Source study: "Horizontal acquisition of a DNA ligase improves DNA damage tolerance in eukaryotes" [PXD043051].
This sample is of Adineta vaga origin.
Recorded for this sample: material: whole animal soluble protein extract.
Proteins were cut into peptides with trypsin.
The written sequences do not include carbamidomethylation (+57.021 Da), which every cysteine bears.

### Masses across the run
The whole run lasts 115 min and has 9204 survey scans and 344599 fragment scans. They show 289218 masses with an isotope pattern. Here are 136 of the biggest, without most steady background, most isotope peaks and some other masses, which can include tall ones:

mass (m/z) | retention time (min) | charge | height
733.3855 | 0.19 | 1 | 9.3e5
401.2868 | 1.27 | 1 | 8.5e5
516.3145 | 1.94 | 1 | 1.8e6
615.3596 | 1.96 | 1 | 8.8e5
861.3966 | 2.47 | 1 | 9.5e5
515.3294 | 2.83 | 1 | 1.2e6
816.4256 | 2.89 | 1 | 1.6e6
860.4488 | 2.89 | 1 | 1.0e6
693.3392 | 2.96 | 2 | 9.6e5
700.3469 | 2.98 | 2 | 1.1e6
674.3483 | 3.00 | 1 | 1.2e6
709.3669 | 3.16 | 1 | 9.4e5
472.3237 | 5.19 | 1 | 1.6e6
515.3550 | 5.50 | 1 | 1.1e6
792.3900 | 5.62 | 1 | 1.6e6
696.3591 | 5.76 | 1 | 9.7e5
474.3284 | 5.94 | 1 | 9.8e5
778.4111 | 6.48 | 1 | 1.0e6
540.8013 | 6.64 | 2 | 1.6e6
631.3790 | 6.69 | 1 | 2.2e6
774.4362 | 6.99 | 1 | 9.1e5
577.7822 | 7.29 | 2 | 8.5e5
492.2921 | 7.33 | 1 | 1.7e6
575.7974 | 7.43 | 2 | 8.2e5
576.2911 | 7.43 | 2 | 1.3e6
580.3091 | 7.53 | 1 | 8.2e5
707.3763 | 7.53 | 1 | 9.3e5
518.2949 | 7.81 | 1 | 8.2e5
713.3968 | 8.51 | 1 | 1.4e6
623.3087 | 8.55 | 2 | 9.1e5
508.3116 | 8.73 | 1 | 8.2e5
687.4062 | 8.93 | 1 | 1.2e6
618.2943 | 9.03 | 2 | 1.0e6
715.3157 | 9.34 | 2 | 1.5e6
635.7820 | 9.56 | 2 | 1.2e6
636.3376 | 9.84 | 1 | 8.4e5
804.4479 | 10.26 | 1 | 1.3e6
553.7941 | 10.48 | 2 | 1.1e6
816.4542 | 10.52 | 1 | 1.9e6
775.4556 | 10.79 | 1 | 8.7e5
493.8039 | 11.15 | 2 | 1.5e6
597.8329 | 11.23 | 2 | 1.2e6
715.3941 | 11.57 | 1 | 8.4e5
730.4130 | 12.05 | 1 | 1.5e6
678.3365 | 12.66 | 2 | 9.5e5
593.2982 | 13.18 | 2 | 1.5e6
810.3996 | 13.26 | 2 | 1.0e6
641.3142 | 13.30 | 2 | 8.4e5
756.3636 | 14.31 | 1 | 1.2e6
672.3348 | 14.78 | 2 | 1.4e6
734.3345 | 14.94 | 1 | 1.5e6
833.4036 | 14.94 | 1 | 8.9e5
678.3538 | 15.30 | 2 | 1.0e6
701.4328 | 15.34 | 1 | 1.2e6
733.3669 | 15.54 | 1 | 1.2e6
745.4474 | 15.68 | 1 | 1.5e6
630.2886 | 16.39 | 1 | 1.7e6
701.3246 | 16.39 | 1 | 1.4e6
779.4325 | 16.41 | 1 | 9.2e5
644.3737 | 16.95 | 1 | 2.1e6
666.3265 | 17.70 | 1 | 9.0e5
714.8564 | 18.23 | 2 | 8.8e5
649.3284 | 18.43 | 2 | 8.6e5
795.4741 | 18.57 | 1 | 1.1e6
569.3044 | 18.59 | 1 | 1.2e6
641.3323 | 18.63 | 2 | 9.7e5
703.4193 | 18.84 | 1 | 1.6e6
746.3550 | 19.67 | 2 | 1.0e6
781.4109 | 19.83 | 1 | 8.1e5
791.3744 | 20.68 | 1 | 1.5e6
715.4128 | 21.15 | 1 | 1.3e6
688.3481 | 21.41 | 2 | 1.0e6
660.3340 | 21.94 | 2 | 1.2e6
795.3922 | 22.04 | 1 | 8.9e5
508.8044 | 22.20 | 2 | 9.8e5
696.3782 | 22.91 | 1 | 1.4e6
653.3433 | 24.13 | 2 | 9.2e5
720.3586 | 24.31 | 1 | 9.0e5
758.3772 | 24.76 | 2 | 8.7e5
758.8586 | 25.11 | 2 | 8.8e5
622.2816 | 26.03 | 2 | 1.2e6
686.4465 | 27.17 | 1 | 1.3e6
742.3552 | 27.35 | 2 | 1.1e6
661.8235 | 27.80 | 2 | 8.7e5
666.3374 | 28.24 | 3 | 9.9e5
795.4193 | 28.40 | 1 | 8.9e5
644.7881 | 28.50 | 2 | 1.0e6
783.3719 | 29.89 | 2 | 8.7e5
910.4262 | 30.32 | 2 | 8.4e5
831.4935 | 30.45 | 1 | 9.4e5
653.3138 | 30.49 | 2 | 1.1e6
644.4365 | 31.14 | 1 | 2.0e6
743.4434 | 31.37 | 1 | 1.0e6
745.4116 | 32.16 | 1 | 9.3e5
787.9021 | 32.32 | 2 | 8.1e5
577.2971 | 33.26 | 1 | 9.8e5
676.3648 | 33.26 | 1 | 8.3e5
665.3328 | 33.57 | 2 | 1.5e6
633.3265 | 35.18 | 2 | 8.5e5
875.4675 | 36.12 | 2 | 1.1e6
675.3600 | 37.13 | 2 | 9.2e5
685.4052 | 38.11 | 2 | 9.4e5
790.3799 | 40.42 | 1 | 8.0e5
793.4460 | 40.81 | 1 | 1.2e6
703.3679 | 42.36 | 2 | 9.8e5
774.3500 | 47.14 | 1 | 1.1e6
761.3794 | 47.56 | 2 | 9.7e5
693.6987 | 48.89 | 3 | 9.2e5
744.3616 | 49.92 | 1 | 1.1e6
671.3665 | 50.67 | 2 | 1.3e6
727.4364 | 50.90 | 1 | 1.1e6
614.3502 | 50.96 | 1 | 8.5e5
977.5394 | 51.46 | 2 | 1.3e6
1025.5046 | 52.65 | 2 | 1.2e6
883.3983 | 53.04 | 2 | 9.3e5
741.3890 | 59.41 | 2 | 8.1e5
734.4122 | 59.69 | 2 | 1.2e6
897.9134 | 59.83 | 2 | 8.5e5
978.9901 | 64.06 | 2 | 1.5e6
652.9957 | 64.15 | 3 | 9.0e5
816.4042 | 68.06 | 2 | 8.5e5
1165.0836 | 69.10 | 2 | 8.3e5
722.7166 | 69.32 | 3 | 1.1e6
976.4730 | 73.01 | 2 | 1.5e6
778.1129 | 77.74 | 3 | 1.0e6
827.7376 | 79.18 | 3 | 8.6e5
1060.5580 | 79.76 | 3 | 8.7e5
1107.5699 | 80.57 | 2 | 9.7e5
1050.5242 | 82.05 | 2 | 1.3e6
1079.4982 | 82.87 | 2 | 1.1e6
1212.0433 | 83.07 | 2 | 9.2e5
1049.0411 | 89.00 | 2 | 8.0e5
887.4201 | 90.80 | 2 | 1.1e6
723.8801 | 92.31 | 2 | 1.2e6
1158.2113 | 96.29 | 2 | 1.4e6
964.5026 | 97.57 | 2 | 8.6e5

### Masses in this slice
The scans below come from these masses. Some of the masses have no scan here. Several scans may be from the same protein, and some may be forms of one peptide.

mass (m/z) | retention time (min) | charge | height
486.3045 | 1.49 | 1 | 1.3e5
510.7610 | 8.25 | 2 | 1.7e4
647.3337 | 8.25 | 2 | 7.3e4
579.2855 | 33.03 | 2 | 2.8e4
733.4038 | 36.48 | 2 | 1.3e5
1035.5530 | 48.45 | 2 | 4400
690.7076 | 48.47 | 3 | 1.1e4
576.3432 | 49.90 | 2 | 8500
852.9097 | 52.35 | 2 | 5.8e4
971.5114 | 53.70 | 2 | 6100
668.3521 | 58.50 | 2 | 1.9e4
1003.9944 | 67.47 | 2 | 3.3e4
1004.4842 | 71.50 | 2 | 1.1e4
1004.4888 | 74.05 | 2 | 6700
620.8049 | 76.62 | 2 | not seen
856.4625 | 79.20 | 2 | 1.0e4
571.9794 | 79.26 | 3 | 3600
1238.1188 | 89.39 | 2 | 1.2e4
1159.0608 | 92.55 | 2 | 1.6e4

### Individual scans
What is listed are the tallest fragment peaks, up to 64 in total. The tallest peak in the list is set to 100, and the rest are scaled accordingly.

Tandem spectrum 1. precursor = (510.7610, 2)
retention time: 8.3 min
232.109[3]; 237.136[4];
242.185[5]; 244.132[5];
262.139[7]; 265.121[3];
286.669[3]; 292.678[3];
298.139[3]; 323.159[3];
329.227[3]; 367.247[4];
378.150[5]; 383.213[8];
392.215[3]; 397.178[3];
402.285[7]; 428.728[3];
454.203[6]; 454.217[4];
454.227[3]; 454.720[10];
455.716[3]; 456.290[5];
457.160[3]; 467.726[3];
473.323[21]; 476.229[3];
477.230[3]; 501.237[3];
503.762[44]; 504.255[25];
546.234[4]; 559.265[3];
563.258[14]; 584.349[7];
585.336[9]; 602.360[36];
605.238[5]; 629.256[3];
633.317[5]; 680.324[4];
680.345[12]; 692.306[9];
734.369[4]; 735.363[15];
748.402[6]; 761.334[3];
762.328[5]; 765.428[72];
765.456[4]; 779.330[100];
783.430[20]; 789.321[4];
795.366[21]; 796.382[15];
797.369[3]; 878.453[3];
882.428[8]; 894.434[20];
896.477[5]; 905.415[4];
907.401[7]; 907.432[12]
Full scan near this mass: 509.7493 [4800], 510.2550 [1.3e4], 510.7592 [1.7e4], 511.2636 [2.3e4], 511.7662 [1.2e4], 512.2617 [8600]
Explained peaks:
m/z 476.23: y3+
m/z 563.26: y4+
m/z 692.31: y5+
m/z 779.33: y6+
m/z 907.43: y7+
m/z 454.22: y7++
m/z 242.19: b2+
m/z 546.23: y4-NH3+
m/z 761.33: y6-H2O+
Possible peptides:
1) LKSESWDR (prob. 80%)

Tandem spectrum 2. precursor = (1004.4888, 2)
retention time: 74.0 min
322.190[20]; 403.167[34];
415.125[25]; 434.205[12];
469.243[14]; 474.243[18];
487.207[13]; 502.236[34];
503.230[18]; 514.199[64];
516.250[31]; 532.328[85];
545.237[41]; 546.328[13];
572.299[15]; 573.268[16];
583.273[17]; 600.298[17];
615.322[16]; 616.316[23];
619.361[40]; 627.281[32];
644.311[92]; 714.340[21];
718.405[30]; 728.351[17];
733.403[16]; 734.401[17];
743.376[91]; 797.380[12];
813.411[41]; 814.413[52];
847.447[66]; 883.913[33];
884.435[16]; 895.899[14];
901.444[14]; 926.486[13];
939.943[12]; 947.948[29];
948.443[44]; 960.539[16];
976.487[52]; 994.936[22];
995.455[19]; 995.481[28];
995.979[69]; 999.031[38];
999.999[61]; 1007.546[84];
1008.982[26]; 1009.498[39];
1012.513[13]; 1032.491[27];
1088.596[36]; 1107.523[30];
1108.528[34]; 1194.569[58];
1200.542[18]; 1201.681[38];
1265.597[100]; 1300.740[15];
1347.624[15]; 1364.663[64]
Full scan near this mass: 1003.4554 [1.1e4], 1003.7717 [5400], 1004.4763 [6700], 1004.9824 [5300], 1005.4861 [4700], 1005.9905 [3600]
Explained peaks:
m/z 322.19: y2+
m/z 532.33: y4+
m/z 619.36: y5+
m/z 733.40: y6+
m/z 847.45: y7+
m/z 976.49: y8+
m/z 1107.52: y9+
m/z 1194.57: y10+
m/z 1265.60: y11+
m/z 1364.66: y12+
m/z 883.91: y16++
m/z 947.95: y17++
m/z 545.24: b5+
m/z 644.31: b6+
m/z 743.38: b7+
m/z 814.41: b8+
m/z 901.44: b9+
m/z 1032.49: b10+
m/z 1347.62: y12-NH3+
m/z 627.28: b6-NH3+
m/z 797.38: b8-NH3+
m/z 884.44: b9-NH3+
m/z 616.32: a6+
m/z 995.48: precursor-H2O++
m/z 995.98: precursor-NH3++
m/z 403.17: N[+0.9840]GMV internal
m/z 948.44: y17++ isotope
m/z 1108.53: y9+ isotope
Possible peptides:
1) LQN[+0.9840]GMVVASMENNSPIFR (prob. 90%)

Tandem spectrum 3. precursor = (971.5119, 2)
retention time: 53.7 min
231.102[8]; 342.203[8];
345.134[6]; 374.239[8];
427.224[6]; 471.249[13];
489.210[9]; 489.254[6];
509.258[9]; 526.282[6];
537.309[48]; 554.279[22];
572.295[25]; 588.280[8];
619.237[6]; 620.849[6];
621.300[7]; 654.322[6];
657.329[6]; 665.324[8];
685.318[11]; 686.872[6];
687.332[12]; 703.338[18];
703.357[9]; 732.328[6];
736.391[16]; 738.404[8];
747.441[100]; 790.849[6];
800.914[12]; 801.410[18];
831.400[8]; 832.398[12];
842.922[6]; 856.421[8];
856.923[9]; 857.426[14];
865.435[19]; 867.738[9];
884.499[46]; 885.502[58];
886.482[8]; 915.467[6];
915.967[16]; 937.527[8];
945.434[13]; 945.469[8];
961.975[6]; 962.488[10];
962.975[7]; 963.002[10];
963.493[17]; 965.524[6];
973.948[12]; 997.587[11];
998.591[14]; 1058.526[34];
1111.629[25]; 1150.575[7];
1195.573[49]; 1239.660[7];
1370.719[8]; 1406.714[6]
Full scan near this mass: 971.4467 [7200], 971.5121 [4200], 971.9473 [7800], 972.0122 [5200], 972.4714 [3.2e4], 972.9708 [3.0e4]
Explained peaks:
m/z 374.24: y3+
m/z 537.31: y4+
m/z 747.44: y6+
m/z 884.50: y7+
m/z 997.59: y8+
m/z 1111.63: y9+
m/z 1370.72: y11+
m/z 736.39: y12++
m/z 800.91: y13++
m/z 865.44: y14++
m/z 342.20: b3+
m/z 471.25: b4+
m/z 572.30: b5+
m/z 703.34: b6+
m/z 831.40: b7+
m/z 945.43: b8+
m/z 1058.53: b9+
m/z 1195.57: b10+
m/z 703.36: b12++
m/z 856.42: y14-H2O++
m/z 856.92: y14-NH3++
m/z 554.28: b5-H2O+
m/z 685.32: b6-H2O+
m/z 962.49: precursor-H2O++
m/z 963.00: precursor-NH3++
m/z 801.41: y13++ isotope
m/z 857.43: y14-NH3++ isotope
m/z 998.59: y8+ isotope
Possible peptides:
1) IVEETMQNIHPIYNIK (prob. 99%)

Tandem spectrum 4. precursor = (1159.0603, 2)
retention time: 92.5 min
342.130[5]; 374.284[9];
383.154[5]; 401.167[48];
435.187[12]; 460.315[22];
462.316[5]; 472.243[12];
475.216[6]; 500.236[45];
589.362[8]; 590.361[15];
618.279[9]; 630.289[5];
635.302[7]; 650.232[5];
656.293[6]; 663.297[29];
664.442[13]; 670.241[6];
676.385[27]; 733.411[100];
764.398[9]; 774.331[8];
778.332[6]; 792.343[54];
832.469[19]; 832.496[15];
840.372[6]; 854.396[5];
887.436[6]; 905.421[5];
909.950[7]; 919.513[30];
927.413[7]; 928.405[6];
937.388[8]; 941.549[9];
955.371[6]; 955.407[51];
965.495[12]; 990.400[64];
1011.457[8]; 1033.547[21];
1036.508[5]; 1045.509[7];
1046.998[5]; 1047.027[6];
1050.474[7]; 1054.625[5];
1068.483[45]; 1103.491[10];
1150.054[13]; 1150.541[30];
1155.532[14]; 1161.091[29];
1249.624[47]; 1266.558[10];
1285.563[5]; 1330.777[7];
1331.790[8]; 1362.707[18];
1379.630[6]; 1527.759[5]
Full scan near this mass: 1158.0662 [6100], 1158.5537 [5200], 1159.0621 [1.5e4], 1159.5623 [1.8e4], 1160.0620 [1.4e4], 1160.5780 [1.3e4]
Explained peaks:
m/z 460.32: y4+
m/z 589.36: y5+
m/z 676.39: y6+
m/z 733.41: y7+
m/z 832.47: y8+
m/z 919.51: y9+
m/z 1033.55: y10+
m/z 1249.62: y12+
m/z 1362.71: y13+
m/z 401.17: b4+
m/z 500.24: b5+
m/z 663.30: b6+
m/z 792.34: b7+
m/z 955.41: b8+
m/z 1068.48: b9+
m/z 1155.53: b10+
m/z 1036.51: y19-NH3++
m/z 383.15: b4-H2O+
m/z 774.33: b7-H2O+
m/z 937.39: b8-H2O+
m/z 1050.47: b9-H2O+
m/z 1266.56: b11-H2O+
m/z 472.24: a5+
m/z 635.30: a6+
m/z 927.41: a8+
m/z 1150.05: precursor-H2O++
m/z 1150.54: precursor-NH3++
m/z 435.19: GDVY internal
Possible peptides:
1) DLGDVYEYLSENSVGSESLIK (prob. 99%)

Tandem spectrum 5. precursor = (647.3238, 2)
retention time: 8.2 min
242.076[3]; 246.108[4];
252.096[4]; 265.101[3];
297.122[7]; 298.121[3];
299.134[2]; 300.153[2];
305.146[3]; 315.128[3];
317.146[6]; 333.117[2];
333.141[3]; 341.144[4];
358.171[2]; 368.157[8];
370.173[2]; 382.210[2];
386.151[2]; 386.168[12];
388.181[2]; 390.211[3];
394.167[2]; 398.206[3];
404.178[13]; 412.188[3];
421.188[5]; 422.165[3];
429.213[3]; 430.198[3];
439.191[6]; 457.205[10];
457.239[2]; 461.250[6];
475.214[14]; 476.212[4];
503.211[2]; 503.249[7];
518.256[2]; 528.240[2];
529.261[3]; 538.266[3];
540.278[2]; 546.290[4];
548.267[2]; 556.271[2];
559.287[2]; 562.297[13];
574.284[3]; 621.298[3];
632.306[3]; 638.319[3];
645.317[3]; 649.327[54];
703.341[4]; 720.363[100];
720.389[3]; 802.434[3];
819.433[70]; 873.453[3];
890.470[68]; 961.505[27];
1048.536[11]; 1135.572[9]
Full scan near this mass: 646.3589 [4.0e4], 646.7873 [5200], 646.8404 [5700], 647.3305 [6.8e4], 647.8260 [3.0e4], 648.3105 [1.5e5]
Explained peaks:
m/z 390.21: y3+
m/z 461.25: y4+
m/z 562.30: y5+
m/z 649.33: y6+
m/z 720.36: y7+
m/z 819.43: y8+
m/z 890.47: y9+
m/z 961.51: y10+
m/z 1048.54: y11+
m/z 1135.57: y12+
m/z 246.11: b3+
m/z 333.14: b4+
m/z 404.18: b5+
m/z 475.21: b6+
m/z 574.28: b7+
m/z 645.32: b8+
m/z 632.31: y6-NH3+
m/z 703.34: y7-NH3+
m/z 559.29: y12-H2O++
m/z 315.13: b4-H2O+
m/z 386.17: b5-H2O+
m/z 457.21: b6-H2O+
m/z 556.27: b7-H2O+
m/z 305.15: a4+
m/z 546.29: a7+
m/z 638.32: precursor-H2O++
m/z 317.15: SSAA internal
m/z 388.18: TASQ internal
Possible peptides:
1) ASSSAAVASTASQR (prob. 99%)

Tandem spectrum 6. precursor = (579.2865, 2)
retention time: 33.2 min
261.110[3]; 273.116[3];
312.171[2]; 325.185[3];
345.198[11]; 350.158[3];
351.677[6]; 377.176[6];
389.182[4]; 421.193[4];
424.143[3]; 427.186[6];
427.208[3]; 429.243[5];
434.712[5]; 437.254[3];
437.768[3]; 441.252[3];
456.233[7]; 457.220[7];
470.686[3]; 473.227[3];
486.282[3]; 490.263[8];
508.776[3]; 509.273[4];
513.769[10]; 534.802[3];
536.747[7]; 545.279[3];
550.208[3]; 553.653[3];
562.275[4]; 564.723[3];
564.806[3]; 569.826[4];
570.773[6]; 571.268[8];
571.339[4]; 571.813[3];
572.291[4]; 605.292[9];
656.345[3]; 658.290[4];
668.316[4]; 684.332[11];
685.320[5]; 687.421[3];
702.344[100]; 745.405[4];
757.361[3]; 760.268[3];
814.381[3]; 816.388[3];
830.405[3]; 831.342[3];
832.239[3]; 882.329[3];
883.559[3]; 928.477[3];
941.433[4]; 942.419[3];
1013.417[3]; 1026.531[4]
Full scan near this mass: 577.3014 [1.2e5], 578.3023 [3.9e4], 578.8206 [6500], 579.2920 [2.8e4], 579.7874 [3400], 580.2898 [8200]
Explained peaks:
m/z 377.18: y3+
m/z 490.26: y4+
m/z 605.29: y5+
m/z 702.34: y6+
m/z 351.68: y6++
m/z 830.41: y7+
m/z 457.22: y8++
m/z 1026.53: y9+
m/z 513.77: y9++
m/z 456.23: b4+
m/z 668.32: b6+
m/z 273.12: y2-NH3+
m/z 473.23: y4-NH3+
m/z 684.33: y6-H2O+
m/z 685.32: y6-NH3+
m/z 570.77: precursor-NH3++
Possible peptides:
1) MLT[-18.0106]QPDISDR (prob. 90%)

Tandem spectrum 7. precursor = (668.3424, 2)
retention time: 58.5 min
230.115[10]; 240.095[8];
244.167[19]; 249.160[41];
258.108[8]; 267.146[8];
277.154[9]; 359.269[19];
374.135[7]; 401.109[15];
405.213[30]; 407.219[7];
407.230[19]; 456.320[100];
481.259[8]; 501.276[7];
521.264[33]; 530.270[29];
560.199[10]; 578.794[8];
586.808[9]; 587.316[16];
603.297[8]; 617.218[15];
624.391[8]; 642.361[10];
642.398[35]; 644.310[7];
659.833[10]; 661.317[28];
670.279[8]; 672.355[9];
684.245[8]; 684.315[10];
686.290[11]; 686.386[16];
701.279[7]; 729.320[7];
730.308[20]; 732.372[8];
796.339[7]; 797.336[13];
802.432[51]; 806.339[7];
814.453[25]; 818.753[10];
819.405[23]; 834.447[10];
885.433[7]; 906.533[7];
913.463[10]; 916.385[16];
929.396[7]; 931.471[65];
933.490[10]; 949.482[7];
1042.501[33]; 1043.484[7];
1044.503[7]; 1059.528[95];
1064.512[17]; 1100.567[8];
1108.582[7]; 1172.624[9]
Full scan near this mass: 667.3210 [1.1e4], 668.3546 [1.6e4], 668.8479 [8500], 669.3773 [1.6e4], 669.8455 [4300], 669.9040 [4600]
Explained peaks:
m/z 359.27: y3+
m/z 456.32: y4+
m/z 642.40: y5+
m/z 802.43: y6+
m/z 931.47: y7+
m/z 1059.53: y8+
m/z 530.27: y8++
m/z 1172.62: y9+
m/z 586.81: y9++
m/z 277.15: b2+
m/z 405.21: b3+
m/z 913.46: y7-H2O+
m/z 1042.50: y8-NH3+
m/z 521.26: y8-H2O++
m/z 249.16: a2+
m/z 659.83: precursor-NH3++
m/z 230.12: QE-CO internal
m/z 258.11: QE internal
Possible peptides:
1) YLQECWPLVK (prob. 99%)

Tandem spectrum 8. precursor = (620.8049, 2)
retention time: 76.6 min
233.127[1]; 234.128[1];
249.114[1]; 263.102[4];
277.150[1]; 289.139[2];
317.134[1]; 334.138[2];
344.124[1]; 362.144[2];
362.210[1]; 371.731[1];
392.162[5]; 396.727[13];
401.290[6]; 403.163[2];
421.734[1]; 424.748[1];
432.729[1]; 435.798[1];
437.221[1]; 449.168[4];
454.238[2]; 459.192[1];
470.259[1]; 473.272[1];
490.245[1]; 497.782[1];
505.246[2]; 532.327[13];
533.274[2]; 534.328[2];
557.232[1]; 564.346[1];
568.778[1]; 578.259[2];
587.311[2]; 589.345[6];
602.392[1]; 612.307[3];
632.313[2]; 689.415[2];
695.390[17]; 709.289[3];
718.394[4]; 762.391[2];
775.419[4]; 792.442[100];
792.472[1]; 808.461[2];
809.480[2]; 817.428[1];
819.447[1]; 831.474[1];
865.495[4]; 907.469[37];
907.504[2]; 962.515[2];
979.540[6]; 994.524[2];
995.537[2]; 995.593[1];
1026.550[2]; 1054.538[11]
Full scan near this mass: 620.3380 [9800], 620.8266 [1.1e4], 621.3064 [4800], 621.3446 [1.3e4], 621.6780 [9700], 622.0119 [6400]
Explained peaks:
m/z 401.29: y3+
m/z 532.33: y4+
m/z 695.39: y5+
m/z 792.44: y6+
m/z 396.73: y6++
m/z 907.47: y7+
m/z 454.24: y7++
m/z 1054.54: y8+
m/z 334.14: b3+
m/z 449.17: b4+
m/z 709.29: b6+
m/z 775.42: y6-NH3+
m/z 263.10: FD internal
m/z 392.16: PYM internal
m/z 505.25: PYMI internal
Possible peptides:
1) DAFDPYMIVR[+14.0157] (prob. 85%)

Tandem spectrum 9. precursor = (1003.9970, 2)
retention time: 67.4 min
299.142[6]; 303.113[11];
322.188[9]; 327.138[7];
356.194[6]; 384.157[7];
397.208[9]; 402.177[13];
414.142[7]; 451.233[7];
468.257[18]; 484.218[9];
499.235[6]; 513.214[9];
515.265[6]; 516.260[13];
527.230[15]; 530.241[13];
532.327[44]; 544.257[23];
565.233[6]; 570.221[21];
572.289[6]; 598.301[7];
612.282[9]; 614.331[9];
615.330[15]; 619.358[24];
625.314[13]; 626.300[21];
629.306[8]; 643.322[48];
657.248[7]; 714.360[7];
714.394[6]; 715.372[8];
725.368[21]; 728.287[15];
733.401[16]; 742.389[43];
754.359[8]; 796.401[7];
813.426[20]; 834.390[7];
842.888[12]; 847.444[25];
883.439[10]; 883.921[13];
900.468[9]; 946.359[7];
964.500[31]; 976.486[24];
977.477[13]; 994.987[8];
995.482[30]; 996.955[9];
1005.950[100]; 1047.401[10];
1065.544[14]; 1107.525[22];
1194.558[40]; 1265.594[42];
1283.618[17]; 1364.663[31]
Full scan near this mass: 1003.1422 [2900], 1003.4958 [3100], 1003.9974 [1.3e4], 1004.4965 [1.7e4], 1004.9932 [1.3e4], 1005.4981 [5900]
Relative to scan 2, this peptide measures about 0.98 Da lighter. Shared peaks include that scan's y5+, y6+, y7+, y8+, y9+, y10+, y11+ and y12+. Moved by the same mass: scan 2's b5+ to 544.26, b6+ to 643.32, b7+ to 742.39, b8+ to 813.43, b9+ to 900.47.
Explained peaks:
m/z 322.19: y2+
m/z 532.33: y4+
m/z 619.36: y5+
m/z 733.40: y6+
m/z 847.44: y7+
m/z 976.49: y8+
m/z 1107.53: y9+
m/z 1194.56: y10+
m/z 1265.59: y11+
m/z 1364.66: y12+
m/z 356.19: b3+
m/z 544.26: b5+
m/z 643.32: b6+
m/z 742.39: b7+
m/z 813.43: b8+
m/z 900.47: b9+
m/z 527.23: b5-NH3+
m/z 625.31: b6-H2O+
m/z 626.30: b6-NH3+
m/z 725.37: b7-NH3+
m/z 796.40: b8-NH3+
m/z 516.26: a5+
m/z 615.33: a6+
m/z 714.39: a7+
m/z 994.99: precursor-H2O++
m/z 995.48: precursor-NH3++
m/z 303.11: NGM internal
Possible peptides:
1) LQNGMVVASMENNSPIFR (prob. 99%)

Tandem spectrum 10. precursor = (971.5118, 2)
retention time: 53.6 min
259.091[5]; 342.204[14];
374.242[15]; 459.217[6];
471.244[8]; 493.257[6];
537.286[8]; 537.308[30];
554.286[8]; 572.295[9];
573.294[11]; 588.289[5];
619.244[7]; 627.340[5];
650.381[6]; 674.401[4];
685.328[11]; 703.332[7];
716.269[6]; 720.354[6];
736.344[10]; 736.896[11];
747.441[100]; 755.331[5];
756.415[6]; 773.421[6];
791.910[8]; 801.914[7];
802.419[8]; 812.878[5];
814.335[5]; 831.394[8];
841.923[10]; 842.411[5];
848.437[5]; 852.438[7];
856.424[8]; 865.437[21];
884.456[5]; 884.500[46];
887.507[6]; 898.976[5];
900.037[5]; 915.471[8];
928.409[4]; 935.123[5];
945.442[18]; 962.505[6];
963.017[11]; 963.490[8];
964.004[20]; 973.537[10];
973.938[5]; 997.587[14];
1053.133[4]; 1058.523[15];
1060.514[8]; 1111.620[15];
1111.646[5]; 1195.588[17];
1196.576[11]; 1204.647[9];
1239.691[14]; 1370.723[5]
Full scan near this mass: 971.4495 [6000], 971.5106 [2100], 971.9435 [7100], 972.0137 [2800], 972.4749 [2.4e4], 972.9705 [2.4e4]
Same precursor as scan 3 and at about the same time. The peaks in common include scan 3's y3+, y4+, y6+, y7+, y8+, y9+, y11+ and y14++.
Explained peaks:
m/z 374.24: y3+
m/z 537.31: y4+
m/z 650.38: y5+
m/z 747.44: y6+
m/z 884.50: y7+
m/z 997.59: y8+
m/z 1111.62: y9+
m/z 1239.69: y10+
m/z 1370.72: y11+
m/z 865.44: y14++
m/z 342.20: b3+
m/z 471.24: b4+
m/z 572.30: b5+
m/z 703.33: b6+
m/z 831.39: b7+
m/z 945.44: b8+
m/z 1058.52: b9+
m/z 1195.59: b10+
m/z 841.92: b14++
m/z 791.91: y13-H2O++
m/z 856.42: y14-H2O++
m/z 554.29: b5-H2O+
m/z 685.33: b6-H2O+
m/z 928.41: b8-NH3+
m/z 962.51: precursor-H2O++
m/z 259.09: EE internal
m/z 493.26: QNIH internal
Possible peptides:
1) IVEETMQNIHPIYNIK (prob. 99%)

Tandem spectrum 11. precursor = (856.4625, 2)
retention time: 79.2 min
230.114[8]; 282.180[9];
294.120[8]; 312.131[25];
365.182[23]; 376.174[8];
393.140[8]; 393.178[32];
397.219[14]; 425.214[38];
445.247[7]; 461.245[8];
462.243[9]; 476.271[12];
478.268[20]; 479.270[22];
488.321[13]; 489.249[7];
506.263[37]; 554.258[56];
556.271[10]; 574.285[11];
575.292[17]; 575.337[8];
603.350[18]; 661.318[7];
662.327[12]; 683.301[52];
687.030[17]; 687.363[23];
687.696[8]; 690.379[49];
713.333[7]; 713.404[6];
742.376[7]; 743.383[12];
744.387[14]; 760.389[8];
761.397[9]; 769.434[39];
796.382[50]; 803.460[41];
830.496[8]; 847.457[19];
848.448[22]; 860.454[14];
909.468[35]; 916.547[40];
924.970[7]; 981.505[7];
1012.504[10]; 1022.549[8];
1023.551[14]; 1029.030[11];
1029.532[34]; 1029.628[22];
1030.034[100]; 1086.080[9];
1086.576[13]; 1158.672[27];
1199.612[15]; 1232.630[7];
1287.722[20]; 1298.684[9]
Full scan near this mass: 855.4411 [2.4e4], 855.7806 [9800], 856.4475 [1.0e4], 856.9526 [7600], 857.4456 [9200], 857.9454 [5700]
Explained peaks:
m/z 488.32: y4+
m/z 603.35: y5+
m/z 690.38: y6+
m/z 803.46: y7+
m/z 916.55: y8+
m/z 1029.63: y9+
m/z 1158.67: y10+
m/z 1287.72: y11+
m/z 769.43: y13++
m/z 312.13: b3+
m/z 425.21: b4+
m/z 554.26: b5+
m/z 683.30: b6+
m/z 796.38: b7+
m/z 909.47: b8+
m/z 1022.55: b9+
m/z 294.12: b3-H2O+
m/z 397.22: a4+
m/z 847.46: precursor-H2O++
Possible peptides:
1) SSHLEEILISDLISR (prob. 99%)

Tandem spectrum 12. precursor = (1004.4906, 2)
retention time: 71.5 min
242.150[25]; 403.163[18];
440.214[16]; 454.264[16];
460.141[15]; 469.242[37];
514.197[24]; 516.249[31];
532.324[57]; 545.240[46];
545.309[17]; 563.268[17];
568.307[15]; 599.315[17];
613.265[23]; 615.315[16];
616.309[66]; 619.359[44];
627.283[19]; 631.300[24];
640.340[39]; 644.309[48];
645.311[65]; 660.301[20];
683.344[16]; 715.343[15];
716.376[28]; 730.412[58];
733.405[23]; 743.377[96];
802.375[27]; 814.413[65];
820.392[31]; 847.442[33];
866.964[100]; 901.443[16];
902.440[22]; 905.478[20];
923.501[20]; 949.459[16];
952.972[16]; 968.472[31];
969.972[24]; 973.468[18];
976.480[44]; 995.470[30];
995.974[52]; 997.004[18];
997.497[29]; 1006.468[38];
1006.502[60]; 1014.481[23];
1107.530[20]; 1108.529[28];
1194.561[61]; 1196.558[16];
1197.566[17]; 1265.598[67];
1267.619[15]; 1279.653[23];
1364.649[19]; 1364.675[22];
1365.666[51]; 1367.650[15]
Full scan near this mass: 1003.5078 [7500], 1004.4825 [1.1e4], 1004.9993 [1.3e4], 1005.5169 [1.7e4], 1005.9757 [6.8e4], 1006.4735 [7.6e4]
Same precursor as scan 2, but 3 min earlier. Recurring here: scan 2's y5+, y6+, y7+, y8+, y9+, y10+, y11+ and y12+.
Explained peaks:
m/z 532.32: y4+
m/z 619.36: y5+
m/z 733.41: y6+
m/z 847.44: y7+
m/z 976.48: y8+
m/z 1107.53: y9+
m/z 1194.56: y10+
m/z 1265.60: y11+
m/z 1364.68: y12+
m/z 242.15: b2+
m/z 545.24: b5+
m/z 644.31: b6+
m/z 743.38: b7+
m/z 814.41: b8+
m/z 901.44: b9+
m/z 716.38: y6-NH3+
m/z 627.28: b6-NH3+
m/z 1014.48: b10-H2O+
m/z 616.31: a6+
m/z 995.47: precursor-H2O++
m/z 995.97: precursor-NH3++
m/z 403.16: N[+0.9840]GMV internal
m/z 1108.53: y9+ isotope
Possible peptides:
1) LQN[+0.9840]GMVVASMENNSPIFR (prob. 95%)

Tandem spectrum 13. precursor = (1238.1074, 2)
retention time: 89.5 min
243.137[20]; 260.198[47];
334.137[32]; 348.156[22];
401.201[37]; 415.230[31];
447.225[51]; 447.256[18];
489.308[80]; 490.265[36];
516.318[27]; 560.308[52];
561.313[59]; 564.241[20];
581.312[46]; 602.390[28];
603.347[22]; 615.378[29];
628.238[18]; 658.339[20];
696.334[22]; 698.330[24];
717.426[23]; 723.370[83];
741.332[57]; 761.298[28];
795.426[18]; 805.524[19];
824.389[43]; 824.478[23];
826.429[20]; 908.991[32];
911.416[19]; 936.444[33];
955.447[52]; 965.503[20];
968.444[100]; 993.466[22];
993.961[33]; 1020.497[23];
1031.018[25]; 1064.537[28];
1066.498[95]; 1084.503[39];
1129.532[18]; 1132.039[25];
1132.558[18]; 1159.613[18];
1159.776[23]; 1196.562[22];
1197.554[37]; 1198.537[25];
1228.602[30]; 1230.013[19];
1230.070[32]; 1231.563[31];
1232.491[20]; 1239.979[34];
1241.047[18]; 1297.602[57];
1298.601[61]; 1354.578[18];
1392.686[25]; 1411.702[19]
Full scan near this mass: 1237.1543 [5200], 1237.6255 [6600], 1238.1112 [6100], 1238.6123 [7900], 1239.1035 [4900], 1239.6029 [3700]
Explained peaks: none made
Possible peptides: unassigned
Part of the spectrum fits: GFEIIYMTEPIDEYCVQQLK (2+), giving y2+ 260.20, b3+ 334.14, b4+ 447.23, y4+ 516.32, b5+ 560.31, b6+ 723.37, b9+ 1084.50, y11+ 1392.69

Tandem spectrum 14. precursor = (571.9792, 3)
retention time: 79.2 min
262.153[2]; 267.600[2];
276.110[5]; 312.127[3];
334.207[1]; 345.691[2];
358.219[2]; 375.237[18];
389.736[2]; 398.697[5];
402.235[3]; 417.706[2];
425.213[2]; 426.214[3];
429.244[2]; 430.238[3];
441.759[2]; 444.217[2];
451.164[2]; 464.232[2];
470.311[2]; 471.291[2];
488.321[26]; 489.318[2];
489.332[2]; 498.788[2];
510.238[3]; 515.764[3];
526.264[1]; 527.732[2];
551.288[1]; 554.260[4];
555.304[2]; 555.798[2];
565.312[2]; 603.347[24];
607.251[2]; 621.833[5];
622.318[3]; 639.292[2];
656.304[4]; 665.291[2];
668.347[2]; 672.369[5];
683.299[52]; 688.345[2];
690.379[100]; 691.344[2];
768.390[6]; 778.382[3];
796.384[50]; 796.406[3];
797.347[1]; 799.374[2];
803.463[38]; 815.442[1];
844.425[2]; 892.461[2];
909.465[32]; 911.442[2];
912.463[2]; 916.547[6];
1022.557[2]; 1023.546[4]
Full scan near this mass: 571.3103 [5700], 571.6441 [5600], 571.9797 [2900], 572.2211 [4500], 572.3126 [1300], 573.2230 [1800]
Explained peaks:
m/z 262.15: y2+
m/z 375.24: y3+
m/z 488.32: y4+
m/z 603.35: y5+
m/z 690.38: y6+
m/z 345.69: y6++
m/z 803.46: y7+
m/z 402.24: y7++
m/z 916.55: y8+
m/z 312.13: b3+
m/z 425.21: b4+
m/z 554.26: b5+
m/z 683.30: b6+
m/z 796.38: b7+
m/z 398.70: b7++
m/z 909.47: b8+
m/z 1022.56: b9+
m/z 555.30: b10++
m/z 470.31: y4-H2O+
m/z 471.29: y4-NH3+
m/z 672.37: y6-H2O+
m/z 665.29: b6-H2O+
m/z 778.38: b7-H2O+
m/z 526.26: a5+
m/z 768.39: a7+
m/z 565.31: precursor-H2O+++
Possible peptides:
1) SSHLEEILISDLISR via the M+2 peak (prob. 99%)

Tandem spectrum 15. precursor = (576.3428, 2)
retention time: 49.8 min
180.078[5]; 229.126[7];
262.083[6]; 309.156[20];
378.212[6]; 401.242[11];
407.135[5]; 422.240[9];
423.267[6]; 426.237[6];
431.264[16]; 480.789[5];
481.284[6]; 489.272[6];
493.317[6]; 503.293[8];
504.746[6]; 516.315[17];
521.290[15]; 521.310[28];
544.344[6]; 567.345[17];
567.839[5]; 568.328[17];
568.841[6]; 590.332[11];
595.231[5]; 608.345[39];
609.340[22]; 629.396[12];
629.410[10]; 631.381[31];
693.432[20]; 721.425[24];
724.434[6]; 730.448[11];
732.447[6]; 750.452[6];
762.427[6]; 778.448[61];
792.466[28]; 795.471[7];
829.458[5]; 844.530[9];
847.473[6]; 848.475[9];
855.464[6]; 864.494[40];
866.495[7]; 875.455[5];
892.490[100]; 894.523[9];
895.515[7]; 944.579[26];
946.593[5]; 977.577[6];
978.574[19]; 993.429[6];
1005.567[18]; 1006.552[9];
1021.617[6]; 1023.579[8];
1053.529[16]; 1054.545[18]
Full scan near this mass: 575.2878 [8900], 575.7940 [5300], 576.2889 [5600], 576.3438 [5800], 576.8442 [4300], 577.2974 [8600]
Explained peaks:
m/z 431.26: y4+
m/z 544.34: y5+
m/z 631.38: y6+
m/z 730.45: y7+
m/z 309.16: b3+
m/z 422.24: b4+
m/z 521.31: b5+
m/z 608.35: b6+
m/z 721.43: b7+
m/z 778.45: b8+
m/z 892.49: b9+
m/z 1005.57: b10+
m/z 503.29: b5-H2O+
m/z 590.33: b6-H2O+
m/z 875.46: b9-NH3+
m/z 493.32: a5+
m/z 693.43: a7+
m/z 750.45: a8+
m/z 864.49: a9+
m/z 977.58: a10+
m/z 567.35: precursor-H2O++
m/z 567.84: precursor-NH3++
Possible peptides:
1) QPT[-18.0106]LVSIGNLK (prob. 25%)

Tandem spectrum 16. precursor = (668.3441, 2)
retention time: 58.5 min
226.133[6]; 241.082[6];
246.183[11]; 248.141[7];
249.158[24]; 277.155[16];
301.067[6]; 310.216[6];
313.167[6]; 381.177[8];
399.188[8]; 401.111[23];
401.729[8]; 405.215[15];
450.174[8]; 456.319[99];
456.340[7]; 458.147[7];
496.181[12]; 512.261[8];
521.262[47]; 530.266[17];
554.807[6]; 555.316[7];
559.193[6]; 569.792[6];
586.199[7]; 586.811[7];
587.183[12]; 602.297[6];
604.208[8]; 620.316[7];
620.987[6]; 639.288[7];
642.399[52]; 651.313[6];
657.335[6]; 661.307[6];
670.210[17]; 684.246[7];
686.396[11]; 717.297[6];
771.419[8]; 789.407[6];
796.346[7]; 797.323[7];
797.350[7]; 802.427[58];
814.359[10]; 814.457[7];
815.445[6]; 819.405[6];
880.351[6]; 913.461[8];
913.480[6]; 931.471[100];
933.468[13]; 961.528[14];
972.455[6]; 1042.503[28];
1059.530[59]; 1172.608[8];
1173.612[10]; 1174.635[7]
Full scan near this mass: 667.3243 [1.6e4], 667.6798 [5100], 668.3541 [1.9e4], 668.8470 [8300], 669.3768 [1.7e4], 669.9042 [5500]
The same precursor as scan 7 and at about the same time. Recurring here: that scan's y4+, y5+, y6+, y7+, y8+, y8++, y9+ and y9++.
Explained peaks:
m/z 246.18: y2+
m/z 456.32: y4+
m/z 642.40: y5+
m/z 802.43: y6+
m/z 931.47: y7+
m/z 1059.53: y8+
m/z 530.27: y8++
m/z 1172.61: y9+
m/z 586.81: y9++
m/z 277.16: b2+
m/z 405.22: b3+
m/z 913.46: y7-H2O+
m/z 1042.50: y8-NH3+
m/z 521.26: y8-H2O++
m/z 249.16: a2+
m/z 310.22: PLV internal
m/z 1173.61: y9+ isotope
Possible peptides:
1) YLQECWPLVK (prob. 99%)
Probable co-eluting peptide: EVFFQVNGQLR (2+), giving b5+ 651.31, y6+ 686.40, y7+ 814.46, y8+ 961.53

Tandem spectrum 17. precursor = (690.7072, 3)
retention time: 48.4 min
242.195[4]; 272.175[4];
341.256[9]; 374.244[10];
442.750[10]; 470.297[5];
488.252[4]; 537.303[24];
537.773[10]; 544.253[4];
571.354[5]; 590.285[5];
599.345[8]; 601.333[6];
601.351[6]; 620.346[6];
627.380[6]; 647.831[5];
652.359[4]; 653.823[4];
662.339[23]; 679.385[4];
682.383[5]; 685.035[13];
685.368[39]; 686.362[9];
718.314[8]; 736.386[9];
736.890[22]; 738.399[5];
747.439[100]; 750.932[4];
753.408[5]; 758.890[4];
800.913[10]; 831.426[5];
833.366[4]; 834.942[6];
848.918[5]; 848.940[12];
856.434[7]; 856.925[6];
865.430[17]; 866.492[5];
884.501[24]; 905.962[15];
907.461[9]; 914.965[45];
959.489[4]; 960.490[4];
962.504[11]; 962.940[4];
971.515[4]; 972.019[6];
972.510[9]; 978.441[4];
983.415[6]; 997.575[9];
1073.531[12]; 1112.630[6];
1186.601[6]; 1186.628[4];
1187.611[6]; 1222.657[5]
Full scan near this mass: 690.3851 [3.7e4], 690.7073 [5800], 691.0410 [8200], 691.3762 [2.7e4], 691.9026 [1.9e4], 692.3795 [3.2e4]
Against scan 3, this peptide measures about 128.09 Da heavier. Recurring here: that scan's y3+, y4+, y6+, y7+, y8+, y12++, y13++ and y14++. Moved by the same mass: that scan's b3+ to 470.30 (b4+ here), b4+ to 599.35 (b5+ here), b6+ to 831.43 (b7+ here), b7+ to 959.49 (b8+ here), b8+ to 1073.53 (b9+ here).
Explained peaks:
m/z 374.24: y3+
m/z 537.30: y4+
m/z 747.44: y6+
m/z 884.50: y7+
m/z 442.75: y7++
m/z 997.58: y8+
m/z 620.35: y10++
m/z 736.39: y12++
m/z 800.91: y13++
m/z 865.43: y14++
m/z 914.97: y15++
m/z 971.52: y16++
m/z 341.26: b3+
m/z 470.30: b4+
m/z 599.35: b5+
m/z 831.43: b7+
m/z 959.49: b8+
m/z 1073.53: b9+
m/z 1186.60: b10+
m/z 662.34: b11++
m/z 848.94: b14++
m/z 905.96: b15++
m/z 962.50: b16++
m/z 1222.66: y10-NH3+
m/z 856.43: y14-H2O++
m/z 856.93: y14-NH3++
m/z 682.38: b6-H2O+
m/z 653.82: b11-NH3++
m/z 758.89: b13-NH3++
m/z 685.04: precursor-NH3+++
m/z 488.25: PIYN internal
m/z 601.33: PIYNI internal
m/z 960.49: b8+ isotope
m/z 972.02: y16++ isotope
m/z 1187.61: b10+ isotope
Possible peptides:
1) KIVEETMQNIHPIYNIK (prob. 99%)

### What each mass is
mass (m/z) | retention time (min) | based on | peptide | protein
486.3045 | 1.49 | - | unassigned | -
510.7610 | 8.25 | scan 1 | LKSESWDR (uncertain) | KRR1 small subunit processome component (A0A813VN50), if the peptide is right
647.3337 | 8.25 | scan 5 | ASSSAAVASTASQR | Uncharacterized protein (A0A814Q2S4)
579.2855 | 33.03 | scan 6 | MLT[-18.0106]QPDISDR | Uncharacterized protein (A0A814Q2S4)
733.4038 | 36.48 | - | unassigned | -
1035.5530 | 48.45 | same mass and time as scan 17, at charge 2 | KIVEETMQNIHPIYNIK | KRR1 small subunit processome component (A0A813VN50)
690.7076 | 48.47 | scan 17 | KIVEETMQNIHPIYNIK | KRR1 small subunit processome component (A0A813VN50)
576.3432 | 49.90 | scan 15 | QPT[-18.0106]LVSIGNLK (only a guess) | Uncharacterized protein (A0A814Q2S4), if the peptide is right
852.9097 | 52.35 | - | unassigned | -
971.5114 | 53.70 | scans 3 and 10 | IVEETMQNIHPIYNIK | KRR1 small subunit processome component (A0A813VN50)
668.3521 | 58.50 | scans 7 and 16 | YLQECWPLVK | KRR1 small subunit processome component (A0A813VN50)
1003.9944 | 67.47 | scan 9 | LQNGMVVASMENNSPIFR | Uncharacterized protein (A0A814Q2S4)
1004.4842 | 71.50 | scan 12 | LQN[+0.9840]GMVVASMENNSPIFR | Uncharacterized protein (A0A814Q2S4)
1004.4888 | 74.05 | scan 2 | LQN[+0.9840]GMVVASMENNSPIFR | Uncharacterized protein (A0A814Q2S4)
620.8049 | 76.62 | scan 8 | DAFDPYMIVR[+14.0157] | KRR1 small subunit processome component (A0A813VN50)
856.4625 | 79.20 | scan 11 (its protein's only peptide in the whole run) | SSHLEEILISDLISR | THUMP domain-containing protein (A0A813SSI3) (rests on one peptide)
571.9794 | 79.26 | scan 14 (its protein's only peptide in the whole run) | SSHLEEILISDLISR via the M+2 peak | THUMP domain-containing protein (A0A813SSI3) (rests on one peptide)
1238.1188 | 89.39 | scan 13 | unassigned | -
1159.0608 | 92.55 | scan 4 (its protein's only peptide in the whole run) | DLGDVYEYLSENSVGSESLIK | THIF-type NAD/FAD binding fold domain-containing protein (A0A814JTB1) (rests on one peptide)

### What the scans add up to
- Scans 2, 5, 6, 9 and 12: 3 peptides of Uncharacterized protein (EDS130_LOCUS20678, A0A814Q2S4, Adineta ricciae). These scans cover residues 14-27, 55-72 and 420-429 of its 482 residues. Scan 15 may belong here too.
- Scans 3, 7, 8, 10, 16 and 17: 4 peptides of KRR1 small subunit processome component (IZO911_LOCUS9007, A0A813VN50, Adineta steineri). These scans cover residues 65-74, 100-109 and 198-214 of its 412 residues. Scan 1 may belong here too.